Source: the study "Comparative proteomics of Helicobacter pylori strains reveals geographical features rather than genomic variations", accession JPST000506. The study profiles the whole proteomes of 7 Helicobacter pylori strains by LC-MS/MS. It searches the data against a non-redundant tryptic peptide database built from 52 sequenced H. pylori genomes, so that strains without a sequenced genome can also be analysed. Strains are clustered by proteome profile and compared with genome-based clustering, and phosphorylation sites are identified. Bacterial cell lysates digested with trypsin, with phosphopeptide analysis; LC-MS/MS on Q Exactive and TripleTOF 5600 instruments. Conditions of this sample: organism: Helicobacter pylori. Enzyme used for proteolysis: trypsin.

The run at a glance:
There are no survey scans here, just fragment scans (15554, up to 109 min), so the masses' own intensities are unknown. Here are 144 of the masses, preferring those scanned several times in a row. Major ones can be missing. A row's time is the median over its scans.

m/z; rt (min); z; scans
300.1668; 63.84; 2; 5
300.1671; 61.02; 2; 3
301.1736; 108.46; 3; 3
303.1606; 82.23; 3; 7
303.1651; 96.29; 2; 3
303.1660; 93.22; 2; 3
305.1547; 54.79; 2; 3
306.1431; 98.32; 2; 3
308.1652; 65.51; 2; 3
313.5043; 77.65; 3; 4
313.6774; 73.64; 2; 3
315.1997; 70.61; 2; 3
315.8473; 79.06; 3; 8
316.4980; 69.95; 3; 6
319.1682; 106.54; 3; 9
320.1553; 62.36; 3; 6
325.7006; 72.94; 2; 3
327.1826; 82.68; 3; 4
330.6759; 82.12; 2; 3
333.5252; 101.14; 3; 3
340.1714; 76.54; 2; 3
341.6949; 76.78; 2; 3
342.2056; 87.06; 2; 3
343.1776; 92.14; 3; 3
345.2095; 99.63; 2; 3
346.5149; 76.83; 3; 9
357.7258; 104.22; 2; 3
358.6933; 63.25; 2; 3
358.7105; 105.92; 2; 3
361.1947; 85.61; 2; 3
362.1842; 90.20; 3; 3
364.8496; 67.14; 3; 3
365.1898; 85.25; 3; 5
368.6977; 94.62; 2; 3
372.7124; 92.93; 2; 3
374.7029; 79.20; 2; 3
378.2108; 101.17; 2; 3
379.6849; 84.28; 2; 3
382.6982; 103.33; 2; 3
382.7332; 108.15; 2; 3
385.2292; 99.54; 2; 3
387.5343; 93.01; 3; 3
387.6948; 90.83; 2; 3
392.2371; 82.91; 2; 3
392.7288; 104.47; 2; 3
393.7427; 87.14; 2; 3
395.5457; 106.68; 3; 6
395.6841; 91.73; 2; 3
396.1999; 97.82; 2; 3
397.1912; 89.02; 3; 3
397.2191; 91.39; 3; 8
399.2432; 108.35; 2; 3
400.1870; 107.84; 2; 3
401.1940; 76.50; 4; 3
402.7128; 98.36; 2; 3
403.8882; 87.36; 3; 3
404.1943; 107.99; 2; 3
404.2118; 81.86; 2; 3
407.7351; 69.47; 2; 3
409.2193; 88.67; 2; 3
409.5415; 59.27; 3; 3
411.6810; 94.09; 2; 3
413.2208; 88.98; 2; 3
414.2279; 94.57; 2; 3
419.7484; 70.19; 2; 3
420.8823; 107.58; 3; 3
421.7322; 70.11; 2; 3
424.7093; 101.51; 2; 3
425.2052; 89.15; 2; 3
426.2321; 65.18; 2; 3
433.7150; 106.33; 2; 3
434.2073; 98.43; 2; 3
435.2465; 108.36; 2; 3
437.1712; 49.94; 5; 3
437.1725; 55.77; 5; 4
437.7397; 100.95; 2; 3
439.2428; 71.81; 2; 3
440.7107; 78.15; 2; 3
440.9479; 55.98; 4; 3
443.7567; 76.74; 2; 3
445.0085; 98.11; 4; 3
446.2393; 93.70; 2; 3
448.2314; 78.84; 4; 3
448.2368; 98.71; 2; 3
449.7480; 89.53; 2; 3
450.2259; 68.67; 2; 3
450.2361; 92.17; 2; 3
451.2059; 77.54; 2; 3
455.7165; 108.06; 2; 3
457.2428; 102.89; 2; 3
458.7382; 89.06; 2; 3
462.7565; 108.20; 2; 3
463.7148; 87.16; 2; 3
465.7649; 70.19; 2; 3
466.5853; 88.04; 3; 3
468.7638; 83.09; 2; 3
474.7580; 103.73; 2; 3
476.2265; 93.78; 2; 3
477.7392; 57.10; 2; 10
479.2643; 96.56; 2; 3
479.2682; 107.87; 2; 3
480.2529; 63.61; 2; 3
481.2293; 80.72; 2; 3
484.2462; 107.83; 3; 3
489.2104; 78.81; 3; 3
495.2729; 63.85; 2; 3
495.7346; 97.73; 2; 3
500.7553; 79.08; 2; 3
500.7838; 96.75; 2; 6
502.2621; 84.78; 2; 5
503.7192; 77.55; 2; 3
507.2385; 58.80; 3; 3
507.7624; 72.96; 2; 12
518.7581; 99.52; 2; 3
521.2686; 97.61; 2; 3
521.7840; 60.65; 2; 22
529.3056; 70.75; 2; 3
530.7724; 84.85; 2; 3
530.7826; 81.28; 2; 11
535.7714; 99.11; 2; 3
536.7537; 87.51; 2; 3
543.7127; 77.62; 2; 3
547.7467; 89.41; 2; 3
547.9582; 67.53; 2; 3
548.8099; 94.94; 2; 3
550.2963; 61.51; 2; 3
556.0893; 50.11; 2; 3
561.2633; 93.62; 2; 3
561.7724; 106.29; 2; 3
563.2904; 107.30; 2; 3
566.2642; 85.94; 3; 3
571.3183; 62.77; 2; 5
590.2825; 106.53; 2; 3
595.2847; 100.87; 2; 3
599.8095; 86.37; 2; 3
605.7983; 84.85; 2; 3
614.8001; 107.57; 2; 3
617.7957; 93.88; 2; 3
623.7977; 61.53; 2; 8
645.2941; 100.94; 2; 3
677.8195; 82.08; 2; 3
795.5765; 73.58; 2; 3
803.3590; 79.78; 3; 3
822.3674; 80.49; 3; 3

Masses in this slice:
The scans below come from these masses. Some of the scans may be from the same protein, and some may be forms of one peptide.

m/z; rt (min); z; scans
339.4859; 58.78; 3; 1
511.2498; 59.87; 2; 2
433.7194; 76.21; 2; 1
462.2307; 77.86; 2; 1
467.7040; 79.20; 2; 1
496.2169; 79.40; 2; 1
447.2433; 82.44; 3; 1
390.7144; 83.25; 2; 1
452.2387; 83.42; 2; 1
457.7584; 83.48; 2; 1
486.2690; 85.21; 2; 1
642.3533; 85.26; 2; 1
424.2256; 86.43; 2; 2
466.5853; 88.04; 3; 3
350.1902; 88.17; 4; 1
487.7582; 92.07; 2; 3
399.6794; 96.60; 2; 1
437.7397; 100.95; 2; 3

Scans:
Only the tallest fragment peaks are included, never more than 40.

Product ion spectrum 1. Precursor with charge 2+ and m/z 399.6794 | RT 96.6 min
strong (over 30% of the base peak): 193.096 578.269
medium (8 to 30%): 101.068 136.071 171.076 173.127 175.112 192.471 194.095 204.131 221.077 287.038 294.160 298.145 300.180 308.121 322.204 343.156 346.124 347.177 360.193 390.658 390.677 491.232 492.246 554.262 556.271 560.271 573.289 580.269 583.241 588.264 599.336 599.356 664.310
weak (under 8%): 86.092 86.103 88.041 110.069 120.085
Call: GYSMNAR
Confidence: 75%
Labelled peaks: 578.269 (y5); 193.096 (a2); 360.193 (y3); 390.677 (prec-18^2); 194.095 (a2+i); 491.232 (y4); 308.121 (b3); 560.271 (y5-18)

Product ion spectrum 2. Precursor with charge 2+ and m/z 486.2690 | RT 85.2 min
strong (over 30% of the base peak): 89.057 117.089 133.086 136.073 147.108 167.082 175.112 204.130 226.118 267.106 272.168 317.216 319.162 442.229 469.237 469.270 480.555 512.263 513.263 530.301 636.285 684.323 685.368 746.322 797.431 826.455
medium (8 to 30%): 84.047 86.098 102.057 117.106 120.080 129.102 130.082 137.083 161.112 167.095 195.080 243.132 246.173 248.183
Call: RID(cam)NQLR
Confidence: 25%
Not ruled out: (cam)-RIDNQLR, probability 25%
The fragments leave the site open.
Labelled peaks (top candidate): 175.112 (y1); 530.301 (y4); 684.323 (b5); 442.229 (b3); 513.263 (y4-17); 797.431 (b6); 86.098 (imm(L/I))

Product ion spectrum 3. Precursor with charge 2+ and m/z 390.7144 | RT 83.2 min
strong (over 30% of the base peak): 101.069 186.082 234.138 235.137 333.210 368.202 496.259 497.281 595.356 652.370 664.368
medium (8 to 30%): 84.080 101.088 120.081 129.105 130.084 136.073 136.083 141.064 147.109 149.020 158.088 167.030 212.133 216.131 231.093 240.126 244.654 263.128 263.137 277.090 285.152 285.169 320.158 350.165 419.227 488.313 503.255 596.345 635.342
Call: (cam)-AGVYVSK
Confidence: 85%
Labelled peaks: 652.370 (y6); 101.069 (a1); 496.259 (y4); 186.082 (b2); 234.138 (y2); 595.356 (y5); 333.210 (y3); 235.137 (VY-28 internal); 240.126 (y4-17^2); 285.152 (b3); 320.158 (GVY internal); 147.109 (y1); 216.131 (y2-18); 350.165 (YVS internal); 84.080 (imm(K-17)); 136.073 (imm(Y)); 158.088 (a2); 263.137 (VY internal); 419.227 (GVYV internal); 635.342 (y6-17); 130.084 (y1-17)

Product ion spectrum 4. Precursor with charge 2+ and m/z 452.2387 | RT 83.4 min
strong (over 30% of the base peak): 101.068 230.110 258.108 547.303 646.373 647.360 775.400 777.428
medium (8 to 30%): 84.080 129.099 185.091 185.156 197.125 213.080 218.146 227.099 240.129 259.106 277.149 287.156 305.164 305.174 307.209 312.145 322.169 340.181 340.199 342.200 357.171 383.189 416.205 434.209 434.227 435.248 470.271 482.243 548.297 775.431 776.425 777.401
Call: (cam)-AEVIESAK
Confidence: 75%
Not ruled out: AE(cam)VIESAK, probability 10%
The fragments leave the site open.
Labelled peaks (top candidate): 646.373 (y6); 230.110 (a2); 258.108 (b2); 547.303 (y5); 101.068 (a1); 305.174 (y3); 434.227 (y4); 218.146 (y2); 259.106 (b2+i); 775.431 (y7); 776.425 (y7+i); 84.080 (imm(K-17)); 129.099 (y1-18); 342.200 (EVI internal); 357.171 (b3); 416.205 (y4-18); 470.271 (b4); 548.297 (y5+i)

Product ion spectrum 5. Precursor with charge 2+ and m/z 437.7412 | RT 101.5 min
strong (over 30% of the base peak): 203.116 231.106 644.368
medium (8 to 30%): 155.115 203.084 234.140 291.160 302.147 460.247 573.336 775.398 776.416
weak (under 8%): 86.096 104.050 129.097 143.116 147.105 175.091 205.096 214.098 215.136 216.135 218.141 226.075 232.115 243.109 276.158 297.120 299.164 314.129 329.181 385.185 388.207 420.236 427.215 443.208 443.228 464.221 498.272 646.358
Call: VMAINQAK
Confidence: 99%
Labelled peaks: 644.368 (y6); 203.116 (a2); 231.106 (b2); 460.247 (y4); 573.336 (y5); 775.398 (y7); 302.147 (b3); 203.084 (MA internal); 329.181 (y3-17); 243.109 (NQ internal); 218.141 (y2); 388.207 (y7^2); 443.228 (y4-17); 299.164 (AIN internal); 104.050 (imm(M)); 86.096 (imm(L/I)); 175.091 (MA-28 internal)

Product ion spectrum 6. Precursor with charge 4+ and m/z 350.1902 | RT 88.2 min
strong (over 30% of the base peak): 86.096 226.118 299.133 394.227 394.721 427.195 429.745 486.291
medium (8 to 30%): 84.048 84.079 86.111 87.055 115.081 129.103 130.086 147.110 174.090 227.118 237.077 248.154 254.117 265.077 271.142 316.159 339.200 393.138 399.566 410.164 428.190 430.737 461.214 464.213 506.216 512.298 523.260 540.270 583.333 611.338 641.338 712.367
Call: NSPQLANRPTATK
Confidence: 99%
Labelled peaks: 429.745 (y8^2); 394.227 (y7^2); 226.118 (PQ internal); 427.195 (b4); 86.096 (imm(L/I)); 299.133 (b3); 486.291 (y9^2); 248.154 (y2); 540.270 (b5); 410.164 (b4-17); 147.110 (y1); 523.260 (b5-17); 129.103 (y1-18); 130.086 (y1-17); 227.118 (PQ internal+i); 399.566 (y11^3); 84.048 (imm(Q-17)); 84.079 (imm(K-17)); 174.090 (a2); 271.142 (a3); 339.200 (PQL internal); 611.338 (b6); 87.055 (a1)

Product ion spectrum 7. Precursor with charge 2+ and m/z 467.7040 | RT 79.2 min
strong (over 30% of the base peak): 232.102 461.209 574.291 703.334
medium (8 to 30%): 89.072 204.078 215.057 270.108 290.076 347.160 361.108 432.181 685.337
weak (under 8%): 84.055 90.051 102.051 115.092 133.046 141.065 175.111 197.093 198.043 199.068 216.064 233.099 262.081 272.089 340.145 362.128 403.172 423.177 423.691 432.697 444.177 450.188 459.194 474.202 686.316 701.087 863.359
Call: AC(cam)ELNDGR
Confidence: 99%
Labelled peaks: 703.334 (y6); 574.291 (y5); 461.209 (y4); 361.108 (b3); 204.078 (a2); 432.181 (y7^2); 685.337 (y6-18); 290.076 (C(cam)E internal); 347.160 (y3); 686.316 (y6-17); 444.177 (y4-17); 262.081 (C(cam)E-28 internal); 423.177 (y7-18^2); 863.359 (y7); 133.046 (imm(C(cam))); 175.111 (y1); 474.202 (b4); 459.194 (prec-17^2)

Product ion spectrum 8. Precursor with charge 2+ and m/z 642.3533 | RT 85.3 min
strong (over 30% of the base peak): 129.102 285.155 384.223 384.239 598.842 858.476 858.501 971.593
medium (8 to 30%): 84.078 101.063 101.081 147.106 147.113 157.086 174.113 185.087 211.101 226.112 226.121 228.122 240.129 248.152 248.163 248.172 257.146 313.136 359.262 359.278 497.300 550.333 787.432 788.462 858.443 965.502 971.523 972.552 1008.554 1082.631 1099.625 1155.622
Call: SPQLANRPTATK
Confidence: 99%
Labelled peaks: 285.155 (a3); 384.223 (b7^2); 858.476 (y8); 971.593 (y9); 129.102 (y1-18); 598.842 (y11^2); 787.432 (y7); 1099.625 (y10); 185.087 (b2); 550.333 (y10^2); 965.502 (b9); 1082.631 (y10-17); 84.078 (imm(K-17)); 147.113 (y1); 226.121 (PQ internal); 248.163 (y2)

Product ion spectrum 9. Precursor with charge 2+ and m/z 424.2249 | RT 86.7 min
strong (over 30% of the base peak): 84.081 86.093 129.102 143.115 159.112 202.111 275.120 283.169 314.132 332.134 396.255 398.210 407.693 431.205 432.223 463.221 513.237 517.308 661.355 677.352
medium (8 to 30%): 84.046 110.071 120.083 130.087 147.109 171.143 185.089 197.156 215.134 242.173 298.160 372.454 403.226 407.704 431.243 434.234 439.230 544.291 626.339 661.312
Call: no peptide assigned

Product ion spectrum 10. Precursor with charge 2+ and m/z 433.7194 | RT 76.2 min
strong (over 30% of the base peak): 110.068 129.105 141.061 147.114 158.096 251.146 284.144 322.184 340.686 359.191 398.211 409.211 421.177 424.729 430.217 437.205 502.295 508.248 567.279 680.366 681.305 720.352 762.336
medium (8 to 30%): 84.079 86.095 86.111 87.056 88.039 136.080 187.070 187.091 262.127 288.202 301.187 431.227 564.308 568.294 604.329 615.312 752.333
Call: ADLHAPDK
Confidence: 99%
Labelled peaks: 340.686 (y6^2); 430.217 (y4); 359.191 (y3); 567.279 (y5); 251.146 (LH internal); 508.248 (b5); 147.114 (y1); 421.177 (HAPD internal); 437.205 (b4); 680.366 (y6); 110.068 (imm(H)); 284.144 (y5^2); 322.184 (LHA internal); 398.211 (y7^2); 409.211 (a4); 424.729 (prec-18^2); 720.352 (b7); 88.039 (imm(D)); 187.070 (b2); 262.127 (y2); 431.227 (y4+i); 84.079 (imm(K-17)); 86.095 (imm(L/I))

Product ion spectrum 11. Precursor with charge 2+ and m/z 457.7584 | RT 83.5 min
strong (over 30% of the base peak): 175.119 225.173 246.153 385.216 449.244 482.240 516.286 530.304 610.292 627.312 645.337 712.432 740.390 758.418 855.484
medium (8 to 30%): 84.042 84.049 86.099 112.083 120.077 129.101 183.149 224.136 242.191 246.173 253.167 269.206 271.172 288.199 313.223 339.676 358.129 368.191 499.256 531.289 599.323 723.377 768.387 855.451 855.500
Call: RIDNQLR
Confidence: 99%
Labelled peaks: 385.216 (b3); 449.244 (prec-17^2); 175.119 (y1); 530.304 (y4); 627.312 (b5); 645.337 (y5); 758.418 (y6); 610.292 (b5-17); 482.240 (b4-17); 740.390 (b6); 499.256 (b4); 599.323 (a5); 271.172 (y2-17); 368.191 (b3-17); 723.377 (b6-17); 84.042 (imm(Q-17)); 86.099 (imm(L/I)); 242.191 (a2); 253.167 (b2-17); 288.199 (y2); 358.129 (DNQ internal)

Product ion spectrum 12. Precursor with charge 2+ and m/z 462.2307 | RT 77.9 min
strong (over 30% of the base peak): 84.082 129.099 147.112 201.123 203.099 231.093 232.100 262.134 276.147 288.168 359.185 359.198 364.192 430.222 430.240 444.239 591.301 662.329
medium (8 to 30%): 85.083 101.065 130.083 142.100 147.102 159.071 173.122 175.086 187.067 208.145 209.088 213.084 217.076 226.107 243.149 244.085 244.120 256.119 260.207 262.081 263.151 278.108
Call: (cam)-ADLHAPDK
Confidence: 40%
Not ruled out: ADLH(cam)APDK, probability 25%; AD(cam)LHAPDK, probability 5%; VRYENDK, probability 5%
Labelled peaks (top candidate): 262.134 (y2); 359.198 (y3); 84.082 (imm(K-17)); 129.099 (y1-18); 147.112 (y1); 430.222 (y4); 662.329 (b6); 130.083 (y1-17); 244.085 (b2); 244.120 (y2-18)

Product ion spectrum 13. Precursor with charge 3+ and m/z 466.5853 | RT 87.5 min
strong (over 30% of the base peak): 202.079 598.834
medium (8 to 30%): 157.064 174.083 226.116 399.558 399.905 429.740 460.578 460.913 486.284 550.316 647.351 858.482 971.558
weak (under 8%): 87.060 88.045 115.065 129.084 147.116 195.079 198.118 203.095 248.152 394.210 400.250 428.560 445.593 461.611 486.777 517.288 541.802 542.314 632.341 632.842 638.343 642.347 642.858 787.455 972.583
Same neutral mass as scan 6, at another charge. Shared peaks include scan 6's y2, y8^2, y9^2 and y11^3.
Call: NSPQLANRPTATK
Confidence: 99%
Labelled peaks: 598.834 (y11^2); 202.079 (b2); 174.083 (a2); 460.913 (prec-17^3); 399.558 (y11^3); 460.578 (prec-18^3); 226.116 (PQ internal); 971.558 (y9); 486.284 (y9^2); 550.316 (y10^2); 858.482 (y8); 429.740 (y8^2); 541.802 (y10-17^2); 642.347 (y12^2); 248.152 (y2); 394.210 (y7^2); 517.288 (y5); 787.455 (y7); 198.118 (PQ-28 internal); 147.116 (y1); 642.858 (y12^2+i)

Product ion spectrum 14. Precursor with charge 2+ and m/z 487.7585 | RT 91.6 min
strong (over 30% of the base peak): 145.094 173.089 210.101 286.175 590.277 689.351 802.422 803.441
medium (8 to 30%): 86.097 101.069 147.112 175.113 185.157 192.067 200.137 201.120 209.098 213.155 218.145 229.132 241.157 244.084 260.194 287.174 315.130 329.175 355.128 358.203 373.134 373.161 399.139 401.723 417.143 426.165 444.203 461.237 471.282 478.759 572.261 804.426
Call: TALVENEAK
Confidence: 99%
Labelled peaks: 802.422 (y7); 689.351 (y6); 173.089 (b2); 590.277 (y5); 145.094 (a2); 286.175 (b3); 461.237 (y4); 218.145 (y2); 86.097 (imm(L/I)); 201.120 (y2-17); 401.723 (y7^2); 213.155 (LV internal); 287.174 (b3+i); 373.134 (ENE internal); 478.759 (prec-18^2); 572.261 (y5-18); 147.112 (y1); 200.137 (y2-18); 315.130 (NEA internal); 329.175 (y3-18); 355.128 (ENE-18 internal); 444.203 (y4-17)

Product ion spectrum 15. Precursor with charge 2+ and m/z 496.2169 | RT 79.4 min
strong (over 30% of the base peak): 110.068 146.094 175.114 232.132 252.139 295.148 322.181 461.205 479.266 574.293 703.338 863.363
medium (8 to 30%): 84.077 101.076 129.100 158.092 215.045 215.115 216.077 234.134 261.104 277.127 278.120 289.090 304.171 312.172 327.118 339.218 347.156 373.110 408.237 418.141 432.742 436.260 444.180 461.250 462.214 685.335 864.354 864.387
Compared with scan 7, the neutral mass is about 57.03 Da heavier. Recurring here: scan 7's y1, y3, y4, y5, y6 and y7. Shifted by that mass: that scan's b3 to 418.141.
Call: (cam)-AC(cam)ELNDGR
Confidence: 90%
Labelled peaks: 175.114 (y1); 703.338 (y6); 863.363 (y7); 574.293 (y5); 232.132 (y2); 461.205 (y4); 289.090 (b2); 347.156 (y3); 418.141 (b3); 462.214 (y4+i); 685.335 (y6-18); 864.354 (y7+i); 158.092 (y1-17); 215.115 (y2-17); 261.104 (a2); 444.180 (y4-17)

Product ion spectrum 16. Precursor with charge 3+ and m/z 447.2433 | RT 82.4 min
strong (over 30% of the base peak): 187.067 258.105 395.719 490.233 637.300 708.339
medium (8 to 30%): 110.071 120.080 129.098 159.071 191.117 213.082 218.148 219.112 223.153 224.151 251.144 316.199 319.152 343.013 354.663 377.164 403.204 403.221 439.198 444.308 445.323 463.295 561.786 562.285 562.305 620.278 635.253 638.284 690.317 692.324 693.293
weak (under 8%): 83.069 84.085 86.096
Call: HILVK(cam)TEDEAK
Confidence: 20%
Not ruled out: (cam)-HILVKTEDEAK, probability 5%
The fragments leave the site open.
Labelled peaks (top candidate): 110.071 (imm(H)); 218.148 (y2); 223.153 (a2); 129.098 (y1-18); 251.144 (b2); 316.199 (b5-17^2); 463.295 (b4); 561.786 (b9^2); 562.285 (b9^2+i); 86.096 (imm(L/I))

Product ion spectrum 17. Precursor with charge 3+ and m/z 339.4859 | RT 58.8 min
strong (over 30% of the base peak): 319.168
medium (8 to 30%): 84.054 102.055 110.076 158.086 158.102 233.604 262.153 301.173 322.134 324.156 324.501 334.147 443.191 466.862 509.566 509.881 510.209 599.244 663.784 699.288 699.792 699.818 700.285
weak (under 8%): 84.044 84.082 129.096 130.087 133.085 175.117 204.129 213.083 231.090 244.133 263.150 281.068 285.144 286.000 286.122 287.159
Call: no peptide assigned

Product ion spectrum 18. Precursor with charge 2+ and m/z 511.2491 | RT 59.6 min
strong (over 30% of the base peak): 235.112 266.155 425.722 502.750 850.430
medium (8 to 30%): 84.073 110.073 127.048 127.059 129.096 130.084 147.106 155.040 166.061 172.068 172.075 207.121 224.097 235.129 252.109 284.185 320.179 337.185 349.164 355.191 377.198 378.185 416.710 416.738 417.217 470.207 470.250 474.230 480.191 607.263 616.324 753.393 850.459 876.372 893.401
Call: GNPHNFAHK
Confidence: 90%
Labelled peaks: 425.722 (y7^2); 502.750 (prec-17^2); 850.430 (y7); 110.073 (imm(H)); 252.109 (b5-17^2); 349.164 (NPH internal); 377.198 (y6^2); 417.217 (y7-17^2); 474.230 (y8-17^2); 616.324 (y5); 753.393 (y6); 130.084 (y1-17); 155.040 (b2-17); 172.075 (b2); 284.185 (y2)

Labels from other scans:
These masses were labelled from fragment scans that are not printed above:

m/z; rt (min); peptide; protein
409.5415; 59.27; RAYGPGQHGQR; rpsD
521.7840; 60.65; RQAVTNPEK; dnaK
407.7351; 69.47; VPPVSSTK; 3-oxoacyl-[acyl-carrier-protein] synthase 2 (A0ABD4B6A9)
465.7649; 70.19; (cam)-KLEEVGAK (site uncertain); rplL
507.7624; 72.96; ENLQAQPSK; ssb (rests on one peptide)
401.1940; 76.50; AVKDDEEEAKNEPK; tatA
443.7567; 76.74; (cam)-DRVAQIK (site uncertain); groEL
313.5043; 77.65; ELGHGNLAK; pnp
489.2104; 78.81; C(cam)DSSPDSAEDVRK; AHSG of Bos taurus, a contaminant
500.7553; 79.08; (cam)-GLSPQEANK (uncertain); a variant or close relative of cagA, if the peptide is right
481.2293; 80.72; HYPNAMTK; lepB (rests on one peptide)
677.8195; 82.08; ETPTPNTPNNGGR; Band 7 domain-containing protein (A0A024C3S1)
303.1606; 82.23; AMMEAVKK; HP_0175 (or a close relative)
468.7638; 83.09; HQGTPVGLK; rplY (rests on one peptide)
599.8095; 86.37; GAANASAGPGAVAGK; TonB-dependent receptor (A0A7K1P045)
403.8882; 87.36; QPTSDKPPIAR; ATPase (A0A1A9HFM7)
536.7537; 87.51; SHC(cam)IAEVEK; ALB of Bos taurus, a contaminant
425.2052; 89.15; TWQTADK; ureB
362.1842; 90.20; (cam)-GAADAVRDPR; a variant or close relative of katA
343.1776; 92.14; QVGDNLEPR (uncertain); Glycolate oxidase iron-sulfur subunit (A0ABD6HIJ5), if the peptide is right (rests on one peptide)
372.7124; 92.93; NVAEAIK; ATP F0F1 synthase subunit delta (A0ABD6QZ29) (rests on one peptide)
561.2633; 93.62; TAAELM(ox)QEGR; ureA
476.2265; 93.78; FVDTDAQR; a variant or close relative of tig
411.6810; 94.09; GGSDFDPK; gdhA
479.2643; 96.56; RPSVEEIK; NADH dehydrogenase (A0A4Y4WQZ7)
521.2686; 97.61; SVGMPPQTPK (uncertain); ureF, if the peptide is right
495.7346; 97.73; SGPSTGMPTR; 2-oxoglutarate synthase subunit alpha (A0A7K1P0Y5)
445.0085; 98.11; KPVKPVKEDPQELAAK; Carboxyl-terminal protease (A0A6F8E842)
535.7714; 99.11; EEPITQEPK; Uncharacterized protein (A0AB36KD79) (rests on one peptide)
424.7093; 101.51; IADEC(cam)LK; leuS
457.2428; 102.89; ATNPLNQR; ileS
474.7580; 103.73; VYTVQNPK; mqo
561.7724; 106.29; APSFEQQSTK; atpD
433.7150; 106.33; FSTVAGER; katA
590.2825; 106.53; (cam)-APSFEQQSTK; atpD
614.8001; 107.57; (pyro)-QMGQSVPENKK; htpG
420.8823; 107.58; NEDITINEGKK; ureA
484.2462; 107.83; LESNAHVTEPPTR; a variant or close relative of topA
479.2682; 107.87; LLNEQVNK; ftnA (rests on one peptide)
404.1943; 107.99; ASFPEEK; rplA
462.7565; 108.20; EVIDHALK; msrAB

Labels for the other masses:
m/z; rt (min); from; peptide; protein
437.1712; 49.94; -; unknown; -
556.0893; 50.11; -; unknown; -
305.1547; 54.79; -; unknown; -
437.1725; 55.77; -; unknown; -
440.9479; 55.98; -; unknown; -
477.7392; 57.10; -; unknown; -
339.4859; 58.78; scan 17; unknown; -
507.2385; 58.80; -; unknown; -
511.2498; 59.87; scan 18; GNPHNFAHK; hugZ
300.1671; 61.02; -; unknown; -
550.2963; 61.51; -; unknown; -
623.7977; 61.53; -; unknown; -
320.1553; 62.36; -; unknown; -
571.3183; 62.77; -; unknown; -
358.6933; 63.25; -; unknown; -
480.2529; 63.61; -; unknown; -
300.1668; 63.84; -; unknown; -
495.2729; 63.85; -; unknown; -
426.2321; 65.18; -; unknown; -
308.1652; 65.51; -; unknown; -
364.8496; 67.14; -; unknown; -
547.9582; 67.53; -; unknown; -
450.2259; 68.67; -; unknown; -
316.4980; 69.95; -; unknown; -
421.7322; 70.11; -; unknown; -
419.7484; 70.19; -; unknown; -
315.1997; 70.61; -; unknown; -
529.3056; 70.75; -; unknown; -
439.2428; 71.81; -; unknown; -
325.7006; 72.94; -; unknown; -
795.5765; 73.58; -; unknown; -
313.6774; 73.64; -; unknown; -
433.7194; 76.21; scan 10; ADLHAPDK; NADH dehydrogenase (A0A4Y4WQZ7)
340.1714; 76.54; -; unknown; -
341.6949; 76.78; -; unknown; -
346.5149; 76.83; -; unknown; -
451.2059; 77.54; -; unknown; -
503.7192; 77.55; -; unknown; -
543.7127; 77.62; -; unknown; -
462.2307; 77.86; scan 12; (cam)-ADLHAPDK (only a guess); NADH dehydrogenase (A0A4Y4WQZ7), if the peptide is right
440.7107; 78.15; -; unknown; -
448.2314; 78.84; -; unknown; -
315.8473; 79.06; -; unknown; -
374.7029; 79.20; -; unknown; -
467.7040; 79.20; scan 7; AC(cam)ELNDGR; hcpA
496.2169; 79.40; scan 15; (cam)-AC(cam)ELNDGR; hcpA
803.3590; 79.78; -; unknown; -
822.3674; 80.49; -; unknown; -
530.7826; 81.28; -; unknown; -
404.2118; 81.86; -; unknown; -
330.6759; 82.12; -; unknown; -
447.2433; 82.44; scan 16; HILVK(cam)TEDEAK (only a guess); HP_0175 (or a close relative), if the peptide is right
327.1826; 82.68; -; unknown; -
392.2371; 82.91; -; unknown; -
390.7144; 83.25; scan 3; (cam)-AGVYVSK; NADH dehydrogenase (A0A4Y4WQZ7)
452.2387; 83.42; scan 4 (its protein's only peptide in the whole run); (cam)-AEVIESAK (site uncertain); Putative L-lactate dehydrogenase subunit YkgG (A0A238GTJ9) (rests on one peptide)
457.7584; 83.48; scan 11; RIDNQLR; secA
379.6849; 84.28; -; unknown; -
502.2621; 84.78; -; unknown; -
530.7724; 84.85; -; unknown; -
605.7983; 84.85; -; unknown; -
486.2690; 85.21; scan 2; RID(cam)NQLR (only a guess); secA, if the peptide is right
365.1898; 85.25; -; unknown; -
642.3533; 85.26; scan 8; SPQLANRPTATK; alpB
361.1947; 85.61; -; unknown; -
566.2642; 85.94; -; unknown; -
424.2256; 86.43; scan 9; unknown; -
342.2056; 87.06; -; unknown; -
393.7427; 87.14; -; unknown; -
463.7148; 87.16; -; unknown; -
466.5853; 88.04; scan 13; NSPQLANRPTATK; alpB
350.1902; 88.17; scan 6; NSPQLANRPTATK; alpB
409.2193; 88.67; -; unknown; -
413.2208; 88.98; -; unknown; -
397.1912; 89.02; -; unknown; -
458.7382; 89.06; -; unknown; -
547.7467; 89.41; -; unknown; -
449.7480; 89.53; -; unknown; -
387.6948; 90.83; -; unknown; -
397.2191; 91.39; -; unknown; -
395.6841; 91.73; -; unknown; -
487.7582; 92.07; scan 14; TALVENEAK; HP_0175 (or a close relative)
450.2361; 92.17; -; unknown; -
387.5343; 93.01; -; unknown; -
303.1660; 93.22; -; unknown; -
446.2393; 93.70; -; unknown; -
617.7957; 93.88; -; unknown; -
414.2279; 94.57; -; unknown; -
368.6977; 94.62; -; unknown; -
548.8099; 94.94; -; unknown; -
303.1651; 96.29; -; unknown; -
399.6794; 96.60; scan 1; GYSMNAR (uncertain); Flagellar hook protein FlgE (A0ABD7CCG7), if the peptide is right
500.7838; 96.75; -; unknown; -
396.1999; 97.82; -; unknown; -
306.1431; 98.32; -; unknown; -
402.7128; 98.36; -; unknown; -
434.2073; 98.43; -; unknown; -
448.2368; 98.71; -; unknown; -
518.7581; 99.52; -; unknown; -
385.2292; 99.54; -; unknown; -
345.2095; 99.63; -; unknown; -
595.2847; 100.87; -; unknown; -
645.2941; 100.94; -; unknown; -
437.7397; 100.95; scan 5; VMAINQAK; Dihydroorotase family protein (A0ABD6HIU4)
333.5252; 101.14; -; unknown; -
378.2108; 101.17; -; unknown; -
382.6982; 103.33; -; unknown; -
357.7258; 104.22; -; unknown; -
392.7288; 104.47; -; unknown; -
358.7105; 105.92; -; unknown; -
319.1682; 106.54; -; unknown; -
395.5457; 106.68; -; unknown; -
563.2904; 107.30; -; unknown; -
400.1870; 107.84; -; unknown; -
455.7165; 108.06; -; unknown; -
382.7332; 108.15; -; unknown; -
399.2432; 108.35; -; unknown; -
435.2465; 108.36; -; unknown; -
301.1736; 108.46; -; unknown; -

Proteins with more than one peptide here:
- Scans 3 and 10: 2 peptides of NADH dehydrogenase (B0X69_08510, A0A4Y4WQZ7). These scans cover residues 167-174 and 782-788 of its 854 residues. Scan 12 may belong here too.
- Scans 6, 8 and 13: 2 peptides of Hop family adhesin AlpB (alpB, A0A7K1P1C6). These scans cover residues 450-462 of its 527 residues.